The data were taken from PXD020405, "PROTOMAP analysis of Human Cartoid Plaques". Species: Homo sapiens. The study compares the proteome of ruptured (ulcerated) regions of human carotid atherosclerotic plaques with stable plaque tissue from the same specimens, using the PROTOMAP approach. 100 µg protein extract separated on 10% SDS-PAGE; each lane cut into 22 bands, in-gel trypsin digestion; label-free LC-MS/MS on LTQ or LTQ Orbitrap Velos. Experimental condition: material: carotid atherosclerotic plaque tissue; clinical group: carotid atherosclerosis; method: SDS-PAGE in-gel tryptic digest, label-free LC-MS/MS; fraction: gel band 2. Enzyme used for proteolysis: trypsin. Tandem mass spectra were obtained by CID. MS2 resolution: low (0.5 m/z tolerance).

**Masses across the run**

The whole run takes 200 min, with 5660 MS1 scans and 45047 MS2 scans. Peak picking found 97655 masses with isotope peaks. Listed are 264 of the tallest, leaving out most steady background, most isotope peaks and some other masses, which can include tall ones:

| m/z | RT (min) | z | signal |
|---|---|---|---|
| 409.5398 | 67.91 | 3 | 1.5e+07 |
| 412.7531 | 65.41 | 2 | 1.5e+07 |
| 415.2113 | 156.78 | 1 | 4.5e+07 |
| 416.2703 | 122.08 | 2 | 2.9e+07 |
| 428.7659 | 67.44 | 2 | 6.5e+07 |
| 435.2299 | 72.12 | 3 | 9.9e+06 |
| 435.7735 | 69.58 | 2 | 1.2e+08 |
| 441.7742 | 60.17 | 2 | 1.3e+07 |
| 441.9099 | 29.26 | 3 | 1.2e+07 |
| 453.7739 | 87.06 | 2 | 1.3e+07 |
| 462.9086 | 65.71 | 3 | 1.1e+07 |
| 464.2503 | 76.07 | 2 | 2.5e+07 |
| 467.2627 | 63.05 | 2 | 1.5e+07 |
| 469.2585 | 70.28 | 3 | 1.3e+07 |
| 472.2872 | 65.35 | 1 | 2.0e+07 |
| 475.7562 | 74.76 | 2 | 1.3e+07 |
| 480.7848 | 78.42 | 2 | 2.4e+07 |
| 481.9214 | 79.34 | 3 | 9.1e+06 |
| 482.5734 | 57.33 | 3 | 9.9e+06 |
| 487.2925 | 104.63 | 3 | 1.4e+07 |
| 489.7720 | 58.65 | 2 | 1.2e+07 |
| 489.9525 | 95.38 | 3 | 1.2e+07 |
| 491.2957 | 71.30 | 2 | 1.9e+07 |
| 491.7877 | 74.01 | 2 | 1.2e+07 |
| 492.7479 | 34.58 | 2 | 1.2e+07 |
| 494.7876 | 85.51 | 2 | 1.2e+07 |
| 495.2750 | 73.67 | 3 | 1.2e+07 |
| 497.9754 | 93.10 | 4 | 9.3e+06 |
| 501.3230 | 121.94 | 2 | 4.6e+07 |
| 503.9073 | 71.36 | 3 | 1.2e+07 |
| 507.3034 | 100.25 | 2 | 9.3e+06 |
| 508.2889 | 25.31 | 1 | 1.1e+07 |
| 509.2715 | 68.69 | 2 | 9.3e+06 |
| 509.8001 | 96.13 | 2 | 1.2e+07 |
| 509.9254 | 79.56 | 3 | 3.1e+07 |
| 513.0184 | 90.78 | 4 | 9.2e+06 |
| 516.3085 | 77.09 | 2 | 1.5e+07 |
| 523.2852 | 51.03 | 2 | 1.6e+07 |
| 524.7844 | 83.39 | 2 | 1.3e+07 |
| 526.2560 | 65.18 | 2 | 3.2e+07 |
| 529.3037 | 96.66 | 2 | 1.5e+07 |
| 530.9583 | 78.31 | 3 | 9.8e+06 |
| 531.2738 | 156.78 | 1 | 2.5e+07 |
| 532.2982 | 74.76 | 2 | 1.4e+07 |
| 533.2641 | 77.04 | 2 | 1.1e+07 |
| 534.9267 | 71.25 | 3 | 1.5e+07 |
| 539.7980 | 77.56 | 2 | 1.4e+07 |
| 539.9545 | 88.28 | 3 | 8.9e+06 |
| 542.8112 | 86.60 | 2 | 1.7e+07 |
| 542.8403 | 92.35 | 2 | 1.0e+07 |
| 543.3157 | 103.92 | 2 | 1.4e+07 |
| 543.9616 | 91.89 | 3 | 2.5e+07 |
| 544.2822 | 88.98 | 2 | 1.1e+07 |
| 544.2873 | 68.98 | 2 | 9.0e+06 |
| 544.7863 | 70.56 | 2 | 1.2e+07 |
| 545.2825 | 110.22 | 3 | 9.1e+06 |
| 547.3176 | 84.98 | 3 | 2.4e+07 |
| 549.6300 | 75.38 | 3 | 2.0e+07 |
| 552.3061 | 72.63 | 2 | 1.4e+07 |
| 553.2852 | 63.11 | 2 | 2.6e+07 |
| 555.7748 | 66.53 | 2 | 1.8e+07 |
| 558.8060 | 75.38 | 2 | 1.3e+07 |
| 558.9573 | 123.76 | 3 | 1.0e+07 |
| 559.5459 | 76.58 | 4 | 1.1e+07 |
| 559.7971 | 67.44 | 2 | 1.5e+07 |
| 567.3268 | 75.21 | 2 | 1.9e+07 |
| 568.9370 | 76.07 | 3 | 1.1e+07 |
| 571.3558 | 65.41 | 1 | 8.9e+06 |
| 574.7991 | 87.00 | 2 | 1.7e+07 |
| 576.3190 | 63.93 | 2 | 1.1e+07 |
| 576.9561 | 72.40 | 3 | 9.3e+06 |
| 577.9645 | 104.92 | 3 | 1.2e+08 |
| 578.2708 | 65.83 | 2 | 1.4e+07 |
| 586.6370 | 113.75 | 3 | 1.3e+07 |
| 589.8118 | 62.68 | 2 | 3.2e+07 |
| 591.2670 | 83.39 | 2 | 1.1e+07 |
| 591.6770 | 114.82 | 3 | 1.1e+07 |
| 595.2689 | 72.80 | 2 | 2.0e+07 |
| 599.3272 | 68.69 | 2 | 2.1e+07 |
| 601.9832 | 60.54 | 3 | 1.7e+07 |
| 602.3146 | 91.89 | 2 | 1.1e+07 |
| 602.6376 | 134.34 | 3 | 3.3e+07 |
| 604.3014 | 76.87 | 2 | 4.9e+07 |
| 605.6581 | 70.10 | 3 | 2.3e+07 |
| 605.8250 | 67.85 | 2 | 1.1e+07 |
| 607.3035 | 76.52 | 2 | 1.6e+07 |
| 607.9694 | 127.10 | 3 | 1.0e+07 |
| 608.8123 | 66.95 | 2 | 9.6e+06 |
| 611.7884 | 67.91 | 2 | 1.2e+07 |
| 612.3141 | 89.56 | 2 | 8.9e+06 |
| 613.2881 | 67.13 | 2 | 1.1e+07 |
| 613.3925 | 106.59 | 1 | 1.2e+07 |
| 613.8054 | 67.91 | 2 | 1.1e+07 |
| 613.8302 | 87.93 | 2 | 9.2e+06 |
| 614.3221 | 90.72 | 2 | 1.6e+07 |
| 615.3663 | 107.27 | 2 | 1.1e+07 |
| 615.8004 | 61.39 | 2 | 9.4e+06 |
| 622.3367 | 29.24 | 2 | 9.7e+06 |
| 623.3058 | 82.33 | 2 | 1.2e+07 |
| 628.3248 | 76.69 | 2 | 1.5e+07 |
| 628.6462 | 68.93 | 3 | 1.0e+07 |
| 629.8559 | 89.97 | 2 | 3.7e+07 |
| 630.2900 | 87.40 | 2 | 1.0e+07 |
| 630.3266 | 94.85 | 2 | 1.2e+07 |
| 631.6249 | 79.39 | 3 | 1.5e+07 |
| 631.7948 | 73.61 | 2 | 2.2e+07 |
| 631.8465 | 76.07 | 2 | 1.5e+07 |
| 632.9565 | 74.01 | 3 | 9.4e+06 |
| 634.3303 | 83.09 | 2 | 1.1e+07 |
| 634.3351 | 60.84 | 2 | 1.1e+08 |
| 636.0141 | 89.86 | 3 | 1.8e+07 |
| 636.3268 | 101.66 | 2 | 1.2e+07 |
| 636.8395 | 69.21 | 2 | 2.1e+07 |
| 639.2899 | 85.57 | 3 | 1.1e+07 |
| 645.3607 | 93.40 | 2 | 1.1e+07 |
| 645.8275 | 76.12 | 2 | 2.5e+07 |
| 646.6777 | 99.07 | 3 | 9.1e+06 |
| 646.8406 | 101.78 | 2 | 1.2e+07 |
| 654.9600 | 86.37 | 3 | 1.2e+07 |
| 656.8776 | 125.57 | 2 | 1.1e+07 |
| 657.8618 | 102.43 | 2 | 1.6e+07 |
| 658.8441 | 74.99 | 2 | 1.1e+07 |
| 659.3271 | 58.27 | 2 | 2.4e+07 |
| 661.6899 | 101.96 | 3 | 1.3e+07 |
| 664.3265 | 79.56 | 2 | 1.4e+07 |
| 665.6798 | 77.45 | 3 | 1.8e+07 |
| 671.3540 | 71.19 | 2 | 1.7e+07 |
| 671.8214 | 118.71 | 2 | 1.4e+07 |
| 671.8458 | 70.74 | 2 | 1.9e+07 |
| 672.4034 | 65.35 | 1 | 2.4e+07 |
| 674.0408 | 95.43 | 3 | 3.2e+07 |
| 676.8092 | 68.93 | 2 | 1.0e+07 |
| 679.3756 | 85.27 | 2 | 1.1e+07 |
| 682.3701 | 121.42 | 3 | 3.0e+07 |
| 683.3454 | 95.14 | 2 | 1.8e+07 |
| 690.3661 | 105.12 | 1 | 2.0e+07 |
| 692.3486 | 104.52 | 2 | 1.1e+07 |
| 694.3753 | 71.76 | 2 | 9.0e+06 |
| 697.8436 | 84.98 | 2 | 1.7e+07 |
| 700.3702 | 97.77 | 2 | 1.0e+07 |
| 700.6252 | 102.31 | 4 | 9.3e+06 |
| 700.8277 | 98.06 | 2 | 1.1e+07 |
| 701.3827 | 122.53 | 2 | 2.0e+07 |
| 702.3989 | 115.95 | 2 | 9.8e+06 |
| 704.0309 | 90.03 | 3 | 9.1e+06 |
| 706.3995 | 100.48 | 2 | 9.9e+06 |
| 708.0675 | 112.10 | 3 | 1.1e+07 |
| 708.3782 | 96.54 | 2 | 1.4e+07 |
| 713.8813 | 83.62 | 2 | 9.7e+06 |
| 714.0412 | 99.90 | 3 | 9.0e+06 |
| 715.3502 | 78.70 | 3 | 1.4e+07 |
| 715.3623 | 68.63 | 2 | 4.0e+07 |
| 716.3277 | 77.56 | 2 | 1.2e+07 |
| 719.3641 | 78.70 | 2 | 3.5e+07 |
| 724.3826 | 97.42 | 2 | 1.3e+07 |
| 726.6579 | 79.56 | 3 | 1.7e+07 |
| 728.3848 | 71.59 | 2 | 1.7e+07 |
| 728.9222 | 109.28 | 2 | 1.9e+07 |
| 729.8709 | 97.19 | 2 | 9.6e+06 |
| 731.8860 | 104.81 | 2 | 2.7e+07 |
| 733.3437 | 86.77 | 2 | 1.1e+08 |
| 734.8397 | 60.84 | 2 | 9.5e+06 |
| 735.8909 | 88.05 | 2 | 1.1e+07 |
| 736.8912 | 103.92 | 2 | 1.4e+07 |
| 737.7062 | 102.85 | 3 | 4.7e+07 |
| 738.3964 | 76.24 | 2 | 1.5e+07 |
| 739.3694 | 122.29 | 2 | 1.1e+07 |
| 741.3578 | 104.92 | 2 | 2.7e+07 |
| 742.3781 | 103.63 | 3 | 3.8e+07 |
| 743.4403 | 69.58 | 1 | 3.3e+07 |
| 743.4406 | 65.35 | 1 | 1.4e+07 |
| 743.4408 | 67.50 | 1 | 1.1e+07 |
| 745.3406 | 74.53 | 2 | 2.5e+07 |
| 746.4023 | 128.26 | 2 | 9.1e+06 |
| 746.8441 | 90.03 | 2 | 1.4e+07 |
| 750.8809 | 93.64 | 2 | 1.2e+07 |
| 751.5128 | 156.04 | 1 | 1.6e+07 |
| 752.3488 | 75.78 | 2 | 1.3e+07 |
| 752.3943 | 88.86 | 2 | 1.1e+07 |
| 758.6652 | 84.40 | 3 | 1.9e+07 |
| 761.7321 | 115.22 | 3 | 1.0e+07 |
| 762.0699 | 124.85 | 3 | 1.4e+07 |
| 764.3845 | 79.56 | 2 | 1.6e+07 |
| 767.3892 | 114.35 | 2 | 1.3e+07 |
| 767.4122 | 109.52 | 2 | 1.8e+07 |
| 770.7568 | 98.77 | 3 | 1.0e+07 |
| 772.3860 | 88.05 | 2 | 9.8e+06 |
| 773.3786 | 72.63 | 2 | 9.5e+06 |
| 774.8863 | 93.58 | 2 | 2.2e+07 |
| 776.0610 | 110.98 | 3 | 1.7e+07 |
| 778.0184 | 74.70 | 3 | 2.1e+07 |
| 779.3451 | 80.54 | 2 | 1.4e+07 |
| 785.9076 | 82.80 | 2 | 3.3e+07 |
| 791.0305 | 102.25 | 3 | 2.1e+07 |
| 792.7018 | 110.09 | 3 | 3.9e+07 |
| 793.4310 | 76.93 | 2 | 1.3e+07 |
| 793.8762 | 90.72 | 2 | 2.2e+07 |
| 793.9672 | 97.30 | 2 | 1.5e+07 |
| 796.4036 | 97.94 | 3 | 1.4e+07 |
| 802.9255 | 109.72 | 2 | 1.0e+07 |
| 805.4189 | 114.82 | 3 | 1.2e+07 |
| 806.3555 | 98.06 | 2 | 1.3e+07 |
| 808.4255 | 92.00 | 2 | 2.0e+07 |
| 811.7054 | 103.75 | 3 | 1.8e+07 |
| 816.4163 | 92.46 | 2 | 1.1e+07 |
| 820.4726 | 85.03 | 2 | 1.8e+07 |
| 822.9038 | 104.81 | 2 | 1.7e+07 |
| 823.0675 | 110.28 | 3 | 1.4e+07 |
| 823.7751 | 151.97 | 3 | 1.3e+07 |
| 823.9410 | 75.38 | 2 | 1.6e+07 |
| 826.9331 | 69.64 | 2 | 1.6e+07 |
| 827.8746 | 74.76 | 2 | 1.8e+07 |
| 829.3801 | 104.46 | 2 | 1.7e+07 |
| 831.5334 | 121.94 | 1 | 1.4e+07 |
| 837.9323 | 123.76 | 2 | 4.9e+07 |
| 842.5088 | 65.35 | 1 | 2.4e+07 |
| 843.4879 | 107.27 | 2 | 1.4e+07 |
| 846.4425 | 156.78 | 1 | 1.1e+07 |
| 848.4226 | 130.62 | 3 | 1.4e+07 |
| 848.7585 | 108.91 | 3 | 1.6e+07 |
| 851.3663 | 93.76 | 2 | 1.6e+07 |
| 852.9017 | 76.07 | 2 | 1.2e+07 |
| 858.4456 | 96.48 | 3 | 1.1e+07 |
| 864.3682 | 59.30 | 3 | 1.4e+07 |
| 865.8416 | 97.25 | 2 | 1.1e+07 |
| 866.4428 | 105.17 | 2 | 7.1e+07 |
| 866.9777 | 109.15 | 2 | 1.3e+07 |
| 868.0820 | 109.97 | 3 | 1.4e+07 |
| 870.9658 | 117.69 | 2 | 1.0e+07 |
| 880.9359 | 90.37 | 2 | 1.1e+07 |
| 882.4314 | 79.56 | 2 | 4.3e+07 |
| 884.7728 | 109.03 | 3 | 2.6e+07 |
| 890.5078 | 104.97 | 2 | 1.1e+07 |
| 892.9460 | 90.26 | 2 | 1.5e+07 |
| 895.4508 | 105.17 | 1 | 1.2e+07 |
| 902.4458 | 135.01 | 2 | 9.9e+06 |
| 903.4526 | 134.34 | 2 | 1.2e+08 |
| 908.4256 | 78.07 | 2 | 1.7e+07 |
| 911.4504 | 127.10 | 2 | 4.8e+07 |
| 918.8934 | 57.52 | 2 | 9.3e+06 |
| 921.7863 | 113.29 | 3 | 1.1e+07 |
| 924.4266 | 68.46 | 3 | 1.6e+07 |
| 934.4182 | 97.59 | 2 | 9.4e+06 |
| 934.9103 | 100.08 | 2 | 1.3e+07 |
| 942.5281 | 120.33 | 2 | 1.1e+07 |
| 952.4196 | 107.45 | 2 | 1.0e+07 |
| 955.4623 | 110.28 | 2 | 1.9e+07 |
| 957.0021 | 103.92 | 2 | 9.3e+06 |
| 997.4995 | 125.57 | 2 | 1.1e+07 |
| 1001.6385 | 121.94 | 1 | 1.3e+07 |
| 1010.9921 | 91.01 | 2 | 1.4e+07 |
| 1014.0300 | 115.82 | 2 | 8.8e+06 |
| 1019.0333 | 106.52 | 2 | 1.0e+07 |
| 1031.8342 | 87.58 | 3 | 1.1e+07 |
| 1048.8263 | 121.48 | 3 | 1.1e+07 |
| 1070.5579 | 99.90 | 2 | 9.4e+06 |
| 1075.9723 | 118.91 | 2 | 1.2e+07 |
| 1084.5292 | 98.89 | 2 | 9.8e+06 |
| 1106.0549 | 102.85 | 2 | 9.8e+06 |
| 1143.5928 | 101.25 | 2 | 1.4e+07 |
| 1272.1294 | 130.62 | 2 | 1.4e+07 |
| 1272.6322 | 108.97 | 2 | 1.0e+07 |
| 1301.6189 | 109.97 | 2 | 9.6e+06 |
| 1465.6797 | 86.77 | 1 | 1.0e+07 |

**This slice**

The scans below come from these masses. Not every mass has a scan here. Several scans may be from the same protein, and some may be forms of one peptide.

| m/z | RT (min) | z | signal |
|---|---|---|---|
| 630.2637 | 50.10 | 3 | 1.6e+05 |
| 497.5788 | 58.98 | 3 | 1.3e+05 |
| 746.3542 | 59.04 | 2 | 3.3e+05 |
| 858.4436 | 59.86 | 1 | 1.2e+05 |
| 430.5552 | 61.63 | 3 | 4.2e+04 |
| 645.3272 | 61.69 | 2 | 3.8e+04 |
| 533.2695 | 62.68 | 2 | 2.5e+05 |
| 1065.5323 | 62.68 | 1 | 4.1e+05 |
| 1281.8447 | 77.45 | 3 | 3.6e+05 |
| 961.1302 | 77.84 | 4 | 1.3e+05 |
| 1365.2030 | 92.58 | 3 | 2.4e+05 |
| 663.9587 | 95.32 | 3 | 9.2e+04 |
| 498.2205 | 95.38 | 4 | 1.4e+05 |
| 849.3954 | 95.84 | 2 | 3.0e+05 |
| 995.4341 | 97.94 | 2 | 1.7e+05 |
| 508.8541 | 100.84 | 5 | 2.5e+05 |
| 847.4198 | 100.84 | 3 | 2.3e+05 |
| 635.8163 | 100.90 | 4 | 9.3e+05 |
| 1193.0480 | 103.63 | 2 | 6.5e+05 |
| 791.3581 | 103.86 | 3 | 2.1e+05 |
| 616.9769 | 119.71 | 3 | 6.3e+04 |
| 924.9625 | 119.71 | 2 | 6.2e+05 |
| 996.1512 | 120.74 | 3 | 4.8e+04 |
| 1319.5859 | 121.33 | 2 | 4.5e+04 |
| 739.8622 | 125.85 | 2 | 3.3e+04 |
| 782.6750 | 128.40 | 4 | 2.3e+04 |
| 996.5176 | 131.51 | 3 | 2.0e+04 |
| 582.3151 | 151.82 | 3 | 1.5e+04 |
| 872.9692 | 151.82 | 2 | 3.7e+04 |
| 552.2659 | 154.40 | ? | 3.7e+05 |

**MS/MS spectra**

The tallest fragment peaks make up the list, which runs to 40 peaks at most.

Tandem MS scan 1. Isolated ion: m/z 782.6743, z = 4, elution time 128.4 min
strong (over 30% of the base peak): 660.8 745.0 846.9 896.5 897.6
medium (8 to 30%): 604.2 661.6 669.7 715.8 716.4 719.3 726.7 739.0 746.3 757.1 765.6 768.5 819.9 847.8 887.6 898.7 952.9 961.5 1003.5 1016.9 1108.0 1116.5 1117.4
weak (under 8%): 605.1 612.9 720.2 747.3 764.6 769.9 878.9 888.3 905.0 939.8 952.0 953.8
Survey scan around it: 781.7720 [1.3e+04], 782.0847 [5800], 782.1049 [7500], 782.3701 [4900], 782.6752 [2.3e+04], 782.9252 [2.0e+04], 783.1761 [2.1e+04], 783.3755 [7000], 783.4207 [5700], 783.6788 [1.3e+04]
Potential peptides:
* RAGLELGAEPETIVNSGLISPEGLAIDHIR (prob. 0.90)
Protein: Nidogen-2 (NID2, Q14112)
Fragment matches:
- 612.9: b12++
- 660.8: y12++
- 768.5: b8
- 819.9: b16++
- 846.9: y16++
- 896.5: y17++
- 952.0: b19-H2O++
- 952.9: y18++
- 1003.5: y19++
- 1116.5: y21++

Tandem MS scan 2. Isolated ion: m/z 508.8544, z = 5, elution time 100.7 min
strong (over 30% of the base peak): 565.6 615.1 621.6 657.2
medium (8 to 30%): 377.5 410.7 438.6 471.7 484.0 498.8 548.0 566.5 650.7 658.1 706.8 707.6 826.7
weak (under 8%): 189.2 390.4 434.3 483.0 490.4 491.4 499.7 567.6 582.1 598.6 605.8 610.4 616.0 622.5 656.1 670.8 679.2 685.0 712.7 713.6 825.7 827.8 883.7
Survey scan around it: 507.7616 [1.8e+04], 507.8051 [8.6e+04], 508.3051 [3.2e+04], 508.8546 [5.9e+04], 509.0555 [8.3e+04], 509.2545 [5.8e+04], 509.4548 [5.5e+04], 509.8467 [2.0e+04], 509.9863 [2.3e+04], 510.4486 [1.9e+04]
Potential peptides:
* VDLRDHGETAFAVYDKFSVGDAK (prob. 0.90)
Protein: Tenascin (TNC, P24821)
Fragment matches:
- 390.4: y4
- 410.7: y11+++
- 438.6: b12+++
- 471.7: b13+++
- 484.0: y9++ or b4
- 548.0: b10++
- 565.6: y10++
- 615.1: y11++
- 621.6: b11++
- 650.7: y12++
- 657.2: b12++
- 706.8: b13++

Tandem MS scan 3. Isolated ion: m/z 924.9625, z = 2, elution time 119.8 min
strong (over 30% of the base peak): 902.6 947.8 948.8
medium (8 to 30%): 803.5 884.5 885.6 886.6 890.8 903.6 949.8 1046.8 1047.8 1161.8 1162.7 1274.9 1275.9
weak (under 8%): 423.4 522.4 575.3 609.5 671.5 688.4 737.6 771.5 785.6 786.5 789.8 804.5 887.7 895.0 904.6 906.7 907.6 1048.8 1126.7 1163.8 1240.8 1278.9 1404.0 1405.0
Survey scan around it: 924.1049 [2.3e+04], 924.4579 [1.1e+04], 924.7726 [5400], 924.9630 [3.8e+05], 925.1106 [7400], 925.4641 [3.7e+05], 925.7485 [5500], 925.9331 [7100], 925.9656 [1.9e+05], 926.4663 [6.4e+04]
Potential peptides:
* MENAELDVPIQSVFTR (prob. 0.99)
Protein: Thrombospondin-1 (THBS1, P07996)
Fragment matches:
- 423.4: y3
- 522.4: y4
- 575.3: b5
- 609.5: y5
- 671.5: b6-NH3
- 688.4: b6
- 737.6: y6
- 785.6: b7-H2O
- 803.5: b7
- 804.5: b7 isotope
- 884.5: b8-H2O
- 885.6: b8-NH3
- 886.6: b8-NH3 isotope
- 902.6: b8
- 903.6: b8 isotope
- 947.8: y8
- 948.8: y8 isotope
- 1046.8: y9
- 1047.8: y9 isotope
- 1161.8: y10
- 1162.7: y10 isotope
- 1240.8: b11
- 1274.9: y11
- 1275.9: y11 isotope
- 1404.0: y12
- 1405.0: y12 isotope

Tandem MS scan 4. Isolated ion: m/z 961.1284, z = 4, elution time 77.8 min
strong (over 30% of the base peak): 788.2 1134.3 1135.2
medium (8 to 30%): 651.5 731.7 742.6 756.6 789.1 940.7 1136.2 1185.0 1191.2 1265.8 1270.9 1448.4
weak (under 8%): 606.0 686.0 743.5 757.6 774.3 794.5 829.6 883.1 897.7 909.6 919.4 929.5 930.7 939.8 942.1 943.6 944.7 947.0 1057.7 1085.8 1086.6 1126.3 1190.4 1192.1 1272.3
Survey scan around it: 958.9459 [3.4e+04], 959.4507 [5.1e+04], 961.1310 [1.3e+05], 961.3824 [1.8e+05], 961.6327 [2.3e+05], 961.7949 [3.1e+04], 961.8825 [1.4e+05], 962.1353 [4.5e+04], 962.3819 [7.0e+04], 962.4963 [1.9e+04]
Potential peptides:
* C(cam)VHHGGSTFSC(cam)AC(cam)LPGYAGDGHQC(cam)TDVDEC(cam)SENR via the M+1 peak (prob. 0.35)
* C(cam)VHHGGSTFSC(cam)AC(cam)LPGYAGDGHQ(deam)C(cam)TDVDEC(cam)SENR (prob. 0.15)
* C(cam)VHHGGSTFSC(cam)AC(cam)LPGYAGDGHQC(cam)TDVDEC(cam)SEN(deam)R (prob. 0.15)
Protein: Nidogen-2 (NID2, Q14112), if the peptide is right
Fragment matches, assuming the first:
- 651.5: b12++
- 731.7: b13++ or b21+++
- 756.6: y20+++ or y12++
- 788.2: b14++ or y21-H2O+++
- 794.5: y6
- 939.8: y16++
- 1134.3: y20++
- 1185.0: b32+++
- 1190.4: y21++
- 1270.9: y22++

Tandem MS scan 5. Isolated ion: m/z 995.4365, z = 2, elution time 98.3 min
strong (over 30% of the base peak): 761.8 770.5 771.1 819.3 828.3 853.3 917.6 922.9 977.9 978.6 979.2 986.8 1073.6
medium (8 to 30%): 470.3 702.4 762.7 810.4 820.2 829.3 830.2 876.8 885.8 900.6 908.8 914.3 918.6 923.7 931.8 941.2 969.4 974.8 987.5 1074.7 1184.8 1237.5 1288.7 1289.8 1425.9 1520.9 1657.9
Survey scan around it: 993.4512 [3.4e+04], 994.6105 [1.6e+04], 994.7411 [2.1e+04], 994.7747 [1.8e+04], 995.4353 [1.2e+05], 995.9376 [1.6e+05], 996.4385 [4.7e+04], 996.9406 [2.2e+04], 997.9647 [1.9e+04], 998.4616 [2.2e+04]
Potential peptides:
* YGDN(deam)NHSQGVNWFHWK (prob. 0.65)
* YGDNN(deam)HSQGVNWFHWK (prob. 0.30)
The doubt is over which residue is modified.
Protein: Tenascin (TNC, P24821)
Fragment matches, assuming the first:
- 470.3: y3
- 702.4: b6
- 770.5: y12++
- 828.3: y13++
- 885.8: y14++
- 900.6: y6-NH3
- 914.3: y15++
- 917.6: y6
- 918.6: y6 isotope
- 986.8: prec-H2O++
- 1073.6: y8
- 1074.7: y8 isotope
- 1288.7: y10
- 1289.8: y10 isotope
- 1425.9: y11
- 1520.9: b13
- 1657.9: b14

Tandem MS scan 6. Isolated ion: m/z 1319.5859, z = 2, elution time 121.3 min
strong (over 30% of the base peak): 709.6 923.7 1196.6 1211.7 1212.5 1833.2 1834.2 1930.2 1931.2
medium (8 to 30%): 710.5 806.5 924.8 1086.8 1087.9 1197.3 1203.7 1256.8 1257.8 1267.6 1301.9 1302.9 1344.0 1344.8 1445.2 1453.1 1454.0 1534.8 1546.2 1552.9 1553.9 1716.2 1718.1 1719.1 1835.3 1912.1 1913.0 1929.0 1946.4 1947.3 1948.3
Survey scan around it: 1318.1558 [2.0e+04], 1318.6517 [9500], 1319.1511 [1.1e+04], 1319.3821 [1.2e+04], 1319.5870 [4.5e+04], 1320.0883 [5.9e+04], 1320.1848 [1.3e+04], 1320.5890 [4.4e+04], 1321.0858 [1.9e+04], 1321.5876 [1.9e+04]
Potential peptides:
* DC(cam)SQAMLN(deam)GDTTSGLYTIYLNGDK (prob. 0.80)
Protein: Tenascin (TNC, P24821), if the peptide is right
Fragment matches:
- 709.6: y6
- 710.5: y6 isotope
- 806.5: b7
- 923.7: y8
- 924.8: y8 isotope
- 1086.8: y9
- 1087.9: y9 isotope
- 1256.8: y11
- 1344.0: y12
- 1534.8: b15-H2O
- 1546.2: y14
- 1552.9: b15
- 1553.9: b15 isotope
- 1718.1: y16
- 1719.1: y16 isotope
- 1833.2: y17
- 1834.2: y17 isotope
- 1912.1: b18-H2O
- 1930.2: b18
- 1931.2: b18 isotope

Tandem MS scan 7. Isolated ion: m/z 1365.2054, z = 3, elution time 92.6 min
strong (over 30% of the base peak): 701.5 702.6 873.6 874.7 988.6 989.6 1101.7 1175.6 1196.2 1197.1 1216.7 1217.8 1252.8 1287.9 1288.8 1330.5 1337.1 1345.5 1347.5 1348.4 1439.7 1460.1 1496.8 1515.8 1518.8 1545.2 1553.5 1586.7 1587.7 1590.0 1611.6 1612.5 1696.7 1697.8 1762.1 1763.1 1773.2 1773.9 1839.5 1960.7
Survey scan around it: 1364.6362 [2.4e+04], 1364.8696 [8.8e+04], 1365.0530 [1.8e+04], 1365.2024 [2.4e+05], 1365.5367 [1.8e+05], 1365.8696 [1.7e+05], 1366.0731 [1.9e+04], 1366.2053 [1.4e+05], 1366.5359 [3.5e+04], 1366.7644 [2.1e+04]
Potential peptides:
* C(cam)DNC(cam)PYNHNPDQADTDNN(deam)GEGDAC(cam)AADIDGDGILNER (prob. 0.50)
* C(cam)DNC(cam)PYNHNPDQADTDNNGEGDAC(cam)AADIDGDGILNER via the M+1 peak (prob. 0.20)
* C(cam)DNC(cam)PYNHNPDQADTDN(deam)NGEGDAC(cam)AADIDGDGILNER (prob. 0.10)
Protein: Thrombospondin-1 (THBS1, P07996), if the peptide is right
Fragment matches, assuming the first:
- 701.5: y6
- 702.6: y6 isotope
- 873.6: y8
- 874.7: y8 isotope
- 988.6: y9
- 1101.7: y10
- 1175.6: b9
- 1197.1: y23++
- 1216.7: y11
- 1217.8: y11 isotope
- 1287.9: y12
- 1439.7: b26++
- 1460.1: y28++
- 1515.8: b12
- 1518.8: y14
- 1586.7: b13
- 1587.7: b13 isotope
- 1590.0: y15
- 1762.1: y17
- 1763.1: y17 isotope
- 1773.2: y33++
- 1960.7: b36++

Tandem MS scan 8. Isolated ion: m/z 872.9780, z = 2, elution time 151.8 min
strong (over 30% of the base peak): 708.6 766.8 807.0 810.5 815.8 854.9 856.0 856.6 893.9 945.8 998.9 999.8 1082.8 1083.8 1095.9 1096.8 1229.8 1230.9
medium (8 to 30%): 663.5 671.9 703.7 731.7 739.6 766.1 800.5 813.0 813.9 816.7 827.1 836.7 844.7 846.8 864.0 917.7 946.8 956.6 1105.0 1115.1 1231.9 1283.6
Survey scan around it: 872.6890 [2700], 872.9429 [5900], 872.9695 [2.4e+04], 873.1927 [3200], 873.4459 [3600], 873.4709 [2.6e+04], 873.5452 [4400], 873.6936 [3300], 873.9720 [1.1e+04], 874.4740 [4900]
Potential peptides:
* DVGMIFHTIEQLTLK (prob. 0.90)
Protein: Rho guanine nucleotide exchange factor 11 (ARHGEF11, O15085)
Fragment matches:
- 663.5: b6
- 731.7: y6
- 766.1: y13++
- 800.5: b7
- 815.8: y14++
- 844.7: y7
- 864.0: prec-H2O++
- 945.8: y8
- 946.8: y8 isotope
- 1082.8: y9
- 1083.8: y9 isotope
- 1229.8: y10
- 1230.9: y10 isotope

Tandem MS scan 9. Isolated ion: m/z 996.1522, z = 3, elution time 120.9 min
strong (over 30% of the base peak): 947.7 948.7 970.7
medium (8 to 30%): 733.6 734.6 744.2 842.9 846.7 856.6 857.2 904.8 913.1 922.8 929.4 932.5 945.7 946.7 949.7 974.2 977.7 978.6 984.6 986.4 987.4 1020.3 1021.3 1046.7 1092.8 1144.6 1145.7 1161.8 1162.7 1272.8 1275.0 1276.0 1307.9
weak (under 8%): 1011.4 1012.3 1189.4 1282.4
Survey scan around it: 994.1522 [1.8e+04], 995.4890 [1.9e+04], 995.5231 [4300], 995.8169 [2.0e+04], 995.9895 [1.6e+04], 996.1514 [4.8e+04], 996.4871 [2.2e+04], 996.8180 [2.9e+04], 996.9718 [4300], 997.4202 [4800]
Potential peptides:
* AQLYIDC(cam)EKM(ox)ENAELDVPIQSVFTR via the M+1 peak (prob. 0.75)
Protein: Thrombospondin-1 (THBS1, P07996), if the peptide is right
Fragment matches:
- 856.6: b14++
- 913.1: b15++
- 947.7: y8
- 948.7: y8 isotope
- 970.7: b16++
- 1020.3: b17++
- 1046.7: y9
- 1161.8: y10
- 1162.7: y10 isotope
- 1189.4: b20++
- 1275.0: y11
- 1276.0: y11 isotope
- 1282.4: b22++

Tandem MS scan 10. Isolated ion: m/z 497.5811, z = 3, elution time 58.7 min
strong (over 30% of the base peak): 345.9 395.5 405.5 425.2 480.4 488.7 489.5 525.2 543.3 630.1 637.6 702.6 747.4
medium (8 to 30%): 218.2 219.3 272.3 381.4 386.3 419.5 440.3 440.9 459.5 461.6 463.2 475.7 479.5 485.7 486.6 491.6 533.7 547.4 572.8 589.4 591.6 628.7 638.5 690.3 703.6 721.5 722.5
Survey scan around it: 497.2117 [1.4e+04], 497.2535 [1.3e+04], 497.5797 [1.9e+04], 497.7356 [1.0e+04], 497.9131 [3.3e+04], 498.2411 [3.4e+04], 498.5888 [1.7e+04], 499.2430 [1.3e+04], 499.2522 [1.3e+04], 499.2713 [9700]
Potential peptides:
* DGHDQHVLELEAK (prob. 0.99)
Protein: CAP-Gly domain-containing linker protein 1 (CLIP1, P30622)
Fragment matches:
- 218.2: y2
- 345.9: b6++
- 386.3: b7-H2O++
- 395.5: b7++
- 425.2: b4
- 459.5: y12+++
- 572.8: b10++
- 589.4: y5
- 591.6: y10++
- 637.6: b11++
- 690.3: b6
- 702.6: y6
- 703.6: y6 isotope

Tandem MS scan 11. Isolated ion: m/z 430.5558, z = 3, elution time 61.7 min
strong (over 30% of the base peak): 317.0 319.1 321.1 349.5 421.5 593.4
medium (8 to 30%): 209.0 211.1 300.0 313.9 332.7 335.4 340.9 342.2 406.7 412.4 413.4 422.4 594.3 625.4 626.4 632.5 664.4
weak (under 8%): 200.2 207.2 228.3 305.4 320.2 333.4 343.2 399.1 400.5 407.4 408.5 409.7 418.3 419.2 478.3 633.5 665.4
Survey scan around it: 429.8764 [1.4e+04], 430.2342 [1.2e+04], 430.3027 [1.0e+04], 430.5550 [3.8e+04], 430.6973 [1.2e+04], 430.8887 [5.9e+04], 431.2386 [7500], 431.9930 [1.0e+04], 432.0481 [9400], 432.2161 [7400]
Potential peptides:
* LRENLADMEAK (prob. 0.90)
Protein: CAP-Gly domain-containing linker protein 1 (CLIP1, P30622)
Fragment matches:
- 313.9: b5++
- 332.7: y6++
- 349.5: b6++
- 399.1: b3
- 406.7: b7++
- 478.3: y4
- 593.4: y5
- 594.3: y5 isotope
- 626.4: b5
- 664.4: y6
- 665.4: y6 isotope

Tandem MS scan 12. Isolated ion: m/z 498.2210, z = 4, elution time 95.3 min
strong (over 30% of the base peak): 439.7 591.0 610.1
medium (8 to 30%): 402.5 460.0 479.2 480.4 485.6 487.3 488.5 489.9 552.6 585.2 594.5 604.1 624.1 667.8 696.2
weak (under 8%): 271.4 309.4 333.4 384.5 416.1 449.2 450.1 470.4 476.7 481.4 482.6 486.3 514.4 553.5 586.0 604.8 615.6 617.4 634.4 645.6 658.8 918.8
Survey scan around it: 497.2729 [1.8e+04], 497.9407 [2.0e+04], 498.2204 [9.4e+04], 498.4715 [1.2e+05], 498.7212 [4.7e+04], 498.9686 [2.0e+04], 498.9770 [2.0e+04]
Potential peptides:
* YGDNNHSQGVN(deam)WFHWK (prob. 0.85)
Protein: Tenascin (TNC, P24821)
Fragment matches:
- 333.4: y2
- 402.5: y5++
- 460.0: y6++
- 487.3: b9++
- 552.6: y13+++
- 591.0: y14+++
- 594.5: b11++
- 610.1: y15+++
- 617.4: y4
- 645.6: y10++

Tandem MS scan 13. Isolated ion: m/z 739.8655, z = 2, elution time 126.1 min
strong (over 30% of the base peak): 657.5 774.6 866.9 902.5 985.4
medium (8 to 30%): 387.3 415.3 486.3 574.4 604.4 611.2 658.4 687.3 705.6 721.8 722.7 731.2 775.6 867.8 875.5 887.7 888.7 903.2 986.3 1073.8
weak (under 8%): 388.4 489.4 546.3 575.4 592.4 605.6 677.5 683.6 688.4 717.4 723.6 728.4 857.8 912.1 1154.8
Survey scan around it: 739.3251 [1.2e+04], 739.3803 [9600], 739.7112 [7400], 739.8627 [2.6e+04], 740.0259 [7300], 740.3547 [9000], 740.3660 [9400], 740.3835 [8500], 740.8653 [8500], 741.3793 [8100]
Potential peptides:
* EEFWLGLDNLN(deam)K (prob. 0.50)
* EEFWLGLDN(deam)LNK (prob. 0.50)
The doubt is over which residue is modified.
Protein: Tenascin (TNC, P24821)
Fragment matches, assuming the first:
- 489.4: y4
- 574.4: b4-H2O
- 575.4: b4-H2O isotope
- 592.4: b4
- 604.4: y5
- 605.6: y5 isotope
- 611.2: y10++
- 677.5: a5
- 687.3: b5-H2O
- 688.4: b5-H2O isotope
- 705.6: b5
- 717.4: y6
- 731.2: prec-H2O++
- 774.6: y7
- 775.6: y7 isotope
- 857.8: b7-H2O
- 875.5: b7
- 887.7: y8
- 888.7: y8 isotope
- 1073.8: y9

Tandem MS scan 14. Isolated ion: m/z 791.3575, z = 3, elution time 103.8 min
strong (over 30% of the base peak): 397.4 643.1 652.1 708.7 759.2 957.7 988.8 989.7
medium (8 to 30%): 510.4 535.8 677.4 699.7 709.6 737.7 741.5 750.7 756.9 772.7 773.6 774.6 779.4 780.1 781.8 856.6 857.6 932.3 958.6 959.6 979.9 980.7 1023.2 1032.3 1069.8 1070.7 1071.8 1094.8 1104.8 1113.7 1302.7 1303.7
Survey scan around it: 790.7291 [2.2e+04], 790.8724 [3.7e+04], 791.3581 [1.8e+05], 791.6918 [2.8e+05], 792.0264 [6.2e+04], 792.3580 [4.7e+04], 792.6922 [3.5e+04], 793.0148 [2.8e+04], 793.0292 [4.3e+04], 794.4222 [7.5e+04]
Potential peptides:
* SFSTFDKDTDSAITN(deam)C(cam)ALSYK (prob. 0.98)
Protein: Tenascin (TNC, P24821)
Fragment matches:
- 397.4: y3
- 510.4: y4
- 643.1: b12-H2O++
- 652.1: b12++
- 699.7: b13-H2O++
- 708.7: b13++
- 741.5: y6
- 759.2: b14++
- 856.6: y7
- 857.6: y7 isotope
- 932.3: b17++
- 957.7: y8
- 958.6: y8 isotope
- 988.8: b18++
- 1023.2: b19-H2O++
- 1032.3: b19++
- 1069.8: y19++
- 1070.7: y9
- 1071.8: y9 isotope
- 1104.8: b20-H2O++
- 1113.7: b20++
- 1302.7: b12
- 1303.7: b12 isotope

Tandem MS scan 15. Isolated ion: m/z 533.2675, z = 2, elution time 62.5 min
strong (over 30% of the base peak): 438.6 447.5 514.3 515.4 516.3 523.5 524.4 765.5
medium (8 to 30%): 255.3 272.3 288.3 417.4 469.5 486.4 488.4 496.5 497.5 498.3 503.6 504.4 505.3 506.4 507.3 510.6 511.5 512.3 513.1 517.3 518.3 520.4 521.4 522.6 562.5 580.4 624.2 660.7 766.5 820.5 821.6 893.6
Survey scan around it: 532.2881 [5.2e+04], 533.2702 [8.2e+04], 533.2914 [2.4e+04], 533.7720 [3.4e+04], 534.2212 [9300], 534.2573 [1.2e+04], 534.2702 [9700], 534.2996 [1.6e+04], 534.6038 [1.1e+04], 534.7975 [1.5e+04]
Potential peptides:
* TAQGQYELR (prob. 0.95)
Protein: Tenascin (TNC, P24821)
Fragment matches:
- 288.3: y2
- 417.4: y3
- 447.5: y7++
- 486.4: b5
- 524.4: prec-H2O++
- 562.5: y4-H2O
- 580.4: y4
- 765.5: y6
- 766.5: y6 isotope
- 893.6: y7

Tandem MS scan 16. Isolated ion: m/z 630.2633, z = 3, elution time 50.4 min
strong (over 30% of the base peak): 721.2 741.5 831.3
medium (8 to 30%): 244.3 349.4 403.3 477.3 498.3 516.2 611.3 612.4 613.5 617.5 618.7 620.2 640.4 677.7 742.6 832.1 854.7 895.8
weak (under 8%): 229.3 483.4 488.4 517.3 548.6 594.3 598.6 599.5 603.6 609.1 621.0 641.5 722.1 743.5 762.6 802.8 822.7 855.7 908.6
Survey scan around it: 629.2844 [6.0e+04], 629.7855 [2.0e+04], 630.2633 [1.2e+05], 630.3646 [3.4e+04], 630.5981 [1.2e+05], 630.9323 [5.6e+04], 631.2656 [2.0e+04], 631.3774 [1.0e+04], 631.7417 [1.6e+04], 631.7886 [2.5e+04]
Potential peptides:
* VEGYSGTAGDSM(ox)AYHN(deam)GR (prob. 0.25)
Protein: Tenascin (TNC, P24821), if the peptide is right
Fragment matches:
- 229.3: b2
- 677.7: y13++
- 721.2: y14++
- 831.3: y16++
- 895.8: y17++

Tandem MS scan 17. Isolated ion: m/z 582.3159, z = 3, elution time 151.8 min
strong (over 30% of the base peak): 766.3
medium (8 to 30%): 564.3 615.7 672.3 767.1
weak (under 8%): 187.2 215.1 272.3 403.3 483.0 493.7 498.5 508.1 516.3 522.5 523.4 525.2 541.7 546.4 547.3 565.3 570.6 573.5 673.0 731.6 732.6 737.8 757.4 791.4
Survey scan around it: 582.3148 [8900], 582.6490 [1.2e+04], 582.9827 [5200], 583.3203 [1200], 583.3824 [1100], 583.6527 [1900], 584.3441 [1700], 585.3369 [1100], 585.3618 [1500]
Potential peptides:
* DVGMIFHTIEQLTLK (prob. 0.90)
Protein: Rho guanine nucleotide exchange factor 11 (ARHGEF11, O15085)
Fragment matches:
- 187.2: a2
- 215.1: b2
- 508.1: b9++
- 615.7: y10++
- 672.3: y11++
- 731.6: y6
- 732.6: y6 isotope
- 737.8: y12++
- 766.3: y13++

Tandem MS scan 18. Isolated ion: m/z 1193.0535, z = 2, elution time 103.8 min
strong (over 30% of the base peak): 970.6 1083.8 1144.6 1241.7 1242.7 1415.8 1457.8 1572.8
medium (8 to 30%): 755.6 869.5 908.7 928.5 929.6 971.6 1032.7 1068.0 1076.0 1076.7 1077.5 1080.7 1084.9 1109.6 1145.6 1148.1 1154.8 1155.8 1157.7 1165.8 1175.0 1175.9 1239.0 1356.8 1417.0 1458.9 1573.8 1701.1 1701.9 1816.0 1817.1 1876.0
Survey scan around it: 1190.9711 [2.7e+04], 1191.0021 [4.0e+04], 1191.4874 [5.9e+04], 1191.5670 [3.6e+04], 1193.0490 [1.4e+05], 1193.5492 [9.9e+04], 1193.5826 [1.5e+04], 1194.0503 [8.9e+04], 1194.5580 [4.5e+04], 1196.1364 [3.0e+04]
Against scan 14, this peptide measures about 13.04 Da heavier. Moved by the same mass, divided by the ion's charge: scan 14's y7 to 869.5, y8 to 970.6, y9 to 1083.8, y19++ to 1076.0.
Potential peptides:
* SFSTFDKDTDSAITNC(pam)ALSYK (prob. 0.70)
Protein: Tenascin (TNC, P24821), if the peptide is right
Fragment matches:
- 755.6: y6
- 869.5: y7
- 908.7: y16++
- 928.5: b8
- 970.6: y8
- 971.6: y8 isotope
- 1032.7: y18++
- 1076.0: y19++
- 1083.8: y9
- 1084.9: y9 isotope
- 1144.6: b10
- 1145.6: b10 isotope
- 1154.8: y10
- 1155.8: y10 isotope
- 1241.7: y11
- 1242.7: y11 isotope
- 1356.8: y12
- 1415.8: b13
- 1417.0: b13 isotope
- 1457.8: y13
- 1458.9: y13 isotope
- 1572.8: y14
- 1573.8: y14 isotope
- 1701.1: y15
- 1701.9: y15 isotope
- 1816.0: y16
- 1817.1: y16 isotope
- 1876.0: b17

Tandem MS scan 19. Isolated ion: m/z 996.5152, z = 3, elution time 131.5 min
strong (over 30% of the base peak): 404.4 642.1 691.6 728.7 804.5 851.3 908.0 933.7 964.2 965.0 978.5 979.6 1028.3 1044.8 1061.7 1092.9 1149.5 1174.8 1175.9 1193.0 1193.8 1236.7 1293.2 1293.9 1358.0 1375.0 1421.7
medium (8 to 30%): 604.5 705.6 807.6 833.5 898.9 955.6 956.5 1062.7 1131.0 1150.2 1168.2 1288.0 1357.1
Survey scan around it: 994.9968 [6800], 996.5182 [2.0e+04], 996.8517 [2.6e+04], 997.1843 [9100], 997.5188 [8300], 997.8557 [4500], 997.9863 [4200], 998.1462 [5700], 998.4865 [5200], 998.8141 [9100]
Potential peptides:
* RLESNKPAGDVDMSLSLLQEISSLQEK (prob. 0.99)
Protein: CAP-Gly domain-containing linker protein 1 (CLIP1, P30622)
Fragment matches:
- 404.4: y3
- 604.5: y5
- 642.1: b12++
- 691.6: y6
- 728.7: b6
- 804.5: y7
- 807.6: b15++ or b7-H2O
- 851.3: b16++
- 898.9: b17-H2O++
- 908.0: b17++
- 933.7: y8
- 964.2: b18++
- 1028.3: b19++
- 1061.7: y9
- 1062.7: y9 isotope
- 1092.9: b20++
- 1131.0: y21++
- 1149.5: b21++
- 1174.8: y10
- 1175.9: y10 isotope
- 1193.0: b22++
- 1288.0: y11
- 1357.1: b25++
- 1375.0: y12
- 1421.7: b26++

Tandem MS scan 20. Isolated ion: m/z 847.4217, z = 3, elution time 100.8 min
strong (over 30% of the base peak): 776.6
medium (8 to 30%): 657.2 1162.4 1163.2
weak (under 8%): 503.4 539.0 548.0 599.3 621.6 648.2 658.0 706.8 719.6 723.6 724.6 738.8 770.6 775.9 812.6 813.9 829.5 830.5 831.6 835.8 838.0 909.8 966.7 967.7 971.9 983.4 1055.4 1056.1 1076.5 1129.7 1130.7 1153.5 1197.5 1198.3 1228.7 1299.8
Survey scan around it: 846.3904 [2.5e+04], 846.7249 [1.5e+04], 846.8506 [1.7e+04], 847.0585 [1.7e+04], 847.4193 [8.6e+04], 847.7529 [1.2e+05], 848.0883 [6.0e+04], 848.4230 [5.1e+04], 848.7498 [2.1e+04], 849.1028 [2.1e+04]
Same neutral mass as scan 2, in a different charge state and at about the same time. The peaks in common include that scan's b10++, b11++, b12++ and b13++.
Potential peptides:
* VDLRDHGETAFAVYDKFSVGDAK (prob. 0.99)
Protein: Tenascin (TNC, P24821)
Fragment matches:
- 548.0: b10++
- 599.3: b5
- 621.6: b11++
- 657.2: b12++
- 706.8: b13++
- 719.6: b6-NH3
- 723.6: y7
- 724.6: y7 isotope
- 966.7: y9
- 967.7: y9 isotope
- 971.9: y18++
- 983.4: b17++
- 1129.7: y10
- 1130.7: y10 isotope
- 1162.4: b21++
- 1228.7: y11
- 1299.8: y12

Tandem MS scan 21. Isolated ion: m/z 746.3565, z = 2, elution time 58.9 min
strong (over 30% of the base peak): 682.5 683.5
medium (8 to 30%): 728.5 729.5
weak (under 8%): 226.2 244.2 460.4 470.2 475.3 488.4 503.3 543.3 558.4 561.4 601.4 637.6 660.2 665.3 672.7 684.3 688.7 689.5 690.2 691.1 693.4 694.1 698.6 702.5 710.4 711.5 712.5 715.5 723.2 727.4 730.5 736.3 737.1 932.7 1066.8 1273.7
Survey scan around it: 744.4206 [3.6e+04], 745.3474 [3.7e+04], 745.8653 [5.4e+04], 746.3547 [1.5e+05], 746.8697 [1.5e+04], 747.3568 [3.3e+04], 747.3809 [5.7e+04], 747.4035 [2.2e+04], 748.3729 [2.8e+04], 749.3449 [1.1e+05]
Potential peptides:
* DGHDQHVLELEAK via the M+1 peak (prob. 0.20)
* DGHDQ(deam)HVLELEAK (prob. 0.20)
Either deamidation, or the instrument picked a heavier isotope.
Protein: CAP-Gly domain-containing linker protein 1 (CLIP1, P30622), if the peptide is right
Fragment matches, assuming the first:
- 660.2: y11++
- 688.7: y12++
- 702.5: y6
- 737.1: prec-H2O++

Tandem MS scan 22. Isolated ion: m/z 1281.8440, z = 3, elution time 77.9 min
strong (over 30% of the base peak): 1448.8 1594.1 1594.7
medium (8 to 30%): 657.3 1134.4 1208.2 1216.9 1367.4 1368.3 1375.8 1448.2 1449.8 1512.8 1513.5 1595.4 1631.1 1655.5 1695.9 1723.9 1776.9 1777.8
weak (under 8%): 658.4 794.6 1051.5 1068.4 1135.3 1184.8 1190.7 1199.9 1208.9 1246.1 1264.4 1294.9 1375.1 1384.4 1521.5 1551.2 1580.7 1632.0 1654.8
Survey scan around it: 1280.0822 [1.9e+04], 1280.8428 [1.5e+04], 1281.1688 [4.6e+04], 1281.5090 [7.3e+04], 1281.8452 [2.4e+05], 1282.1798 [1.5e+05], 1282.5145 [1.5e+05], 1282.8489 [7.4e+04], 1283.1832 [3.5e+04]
Potential peptides:
* C(cam)VHHGGSTFSC(cam)AC(cam)LPGYAGDGHQC(cam)TDVDEC(cam)SENR via the M+3 peak (prob. 0.50)
* C(cam)VHHGGSTFSC(cam)AC(cam)LPGYAGDGHQ(deam)C(cam)TDVDEC(cam)SENR via the M+2 peak (prob. 0.05)
Either deamidation, or the instrument picked a heavier isotope.
Protein: Nidogen-2 (NID2, Q14112), if the peptide is right
Fragment matches, assuming the first:
- 1068.4: b20++
- 1134.4: y20++
- 1190.7: y21++
- 1367.4: y11-NH3
- 1368.3: y11-NH3 isotope
- 1384.4: y11
- 1512.8: y12
- 1776.9: b32++

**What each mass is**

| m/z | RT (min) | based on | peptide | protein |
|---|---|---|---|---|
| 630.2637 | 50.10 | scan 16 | VEGYSGTAGDSM(ox)AYHN(deam)GR (only a guess) | TNC, if the peptide is right |
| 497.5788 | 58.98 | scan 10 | DGHDQHVLELEAK | CLIP1 |
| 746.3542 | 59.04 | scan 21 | DGHDQHVLELEAK via the M+1 peak (only a guess) | CLIP1, if the peptide is right |
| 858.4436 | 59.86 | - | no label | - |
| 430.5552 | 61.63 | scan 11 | LRENLADMEAK | CLIP1 |
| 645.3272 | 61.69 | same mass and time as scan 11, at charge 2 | LRENLADMEAK | CLIP1 |
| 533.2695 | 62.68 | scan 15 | TAQGQYELR | TNC |
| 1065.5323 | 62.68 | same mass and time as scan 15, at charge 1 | TAQGQYELR | TNC |
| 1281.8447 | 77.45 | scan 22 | C(cam)VHHGGSTFSC(cam)AC(cam)LPGYAGDGHQC(cam)TDVDEC(cam)SENR via the M+3 peak (only a guess) | NID2, if the peptide is right |
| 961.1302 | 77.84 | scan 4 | C(cam)VHHGGSTFSC(cam)AC(cam)LPGYAGDGHQC(cam)TDVDEC(cam)SENR via the M+1 peak (only a guess) | NID2, if the peptide is right |
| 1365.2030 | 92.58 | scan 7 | C(cam)DNC(cam)PYNHNPDQADTDNN(deam)GEGDAC(cam)AADIDGDGILNER (uncertain) | THBS1, if the peptide is right |
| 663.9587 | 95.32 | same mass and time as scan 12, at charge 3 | YGDNNHSQGVN(deam)WFHWK | TNC |
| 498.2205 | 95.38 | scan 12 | YGDNNHSQGVN(deam)WFHWK | TNC |
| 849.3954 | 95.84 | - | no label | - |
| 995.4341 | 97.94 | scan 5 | YGDN(deam)NHSQGVNWFHWK (site uncertain) | TNC |
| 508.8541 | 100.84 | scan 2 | VDLRDHGETAFAVYDKFSVGDAK | TNC |
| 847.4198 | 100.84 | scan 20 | VDLRDHGETAFAVYDKFSVGDAK | TNC |
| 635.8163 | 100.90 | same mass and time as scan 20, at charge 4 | VDLRDHGETAFAVYDKFSVGDAK | TNC |
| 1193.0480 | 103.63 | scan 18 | SFSTFDKDTDSAITNC(pam)ALSYK (uncertain) | TNC, if the peptide is right |
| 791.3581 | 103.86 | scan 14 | SFSTFDKDTDSAITN(deam)C(cam)ALSYK | TNC |
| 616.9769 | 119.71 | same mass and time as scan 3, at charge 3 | MENAELDVPIQSVFTR | THBS1 |
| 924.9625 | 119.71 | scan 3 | MENAELDVPIQSVFTR | THBS1 |
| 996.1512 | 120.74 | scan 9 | AQLYIDC(cam)EKM(ox)ENAELDVPIQSVFTR via the M+1 peak (uncertain) | THBS1, if the peptide is right |
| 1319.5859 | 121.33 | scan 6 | DC(cam)SQAMLN(deam)GDTTSGLYTIYLNGDK (uncertain) | TNC, if the peptide is right |
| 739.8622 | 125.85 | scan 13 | EEFWLGLDNLN(deam)K (site uncertain) | TNC |
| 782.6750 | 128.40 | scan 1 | RAGLELGAEPETIVNSGLISPEGLAIDHIR | NID2 |
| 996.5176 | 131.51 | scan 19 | RLESNKPAGDVDMSLSLLQEISSLQEK | CLIP1 |
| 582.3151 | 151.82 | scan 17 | DVGMIFHTIEQLTLK | ARHGEF11 |
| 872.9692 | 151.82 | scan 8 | DVGMIFHTIEQLTLK | ARHGEF11 |
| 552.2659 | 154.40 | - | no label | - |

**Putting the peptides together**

- Scans 2, 5, 12, 13, 14, 15 and 20: 5 peptides of Tenascin (TNC, P24821). These scans cover residues 2052-2063, 2065-2096, 2121-2141 and 2158-2173 of its 2201 residues. Scans 6, 16 and 18 may belong here too.
- Scans 10, 11 and 19: 3 peptides of CAP-Gly domain-containing linker protein 1 (CLIP1, P30622). These scans cover residues 397-409, 532-558 and 898-908 of its 1438 residues. Scan 21 may belong here too.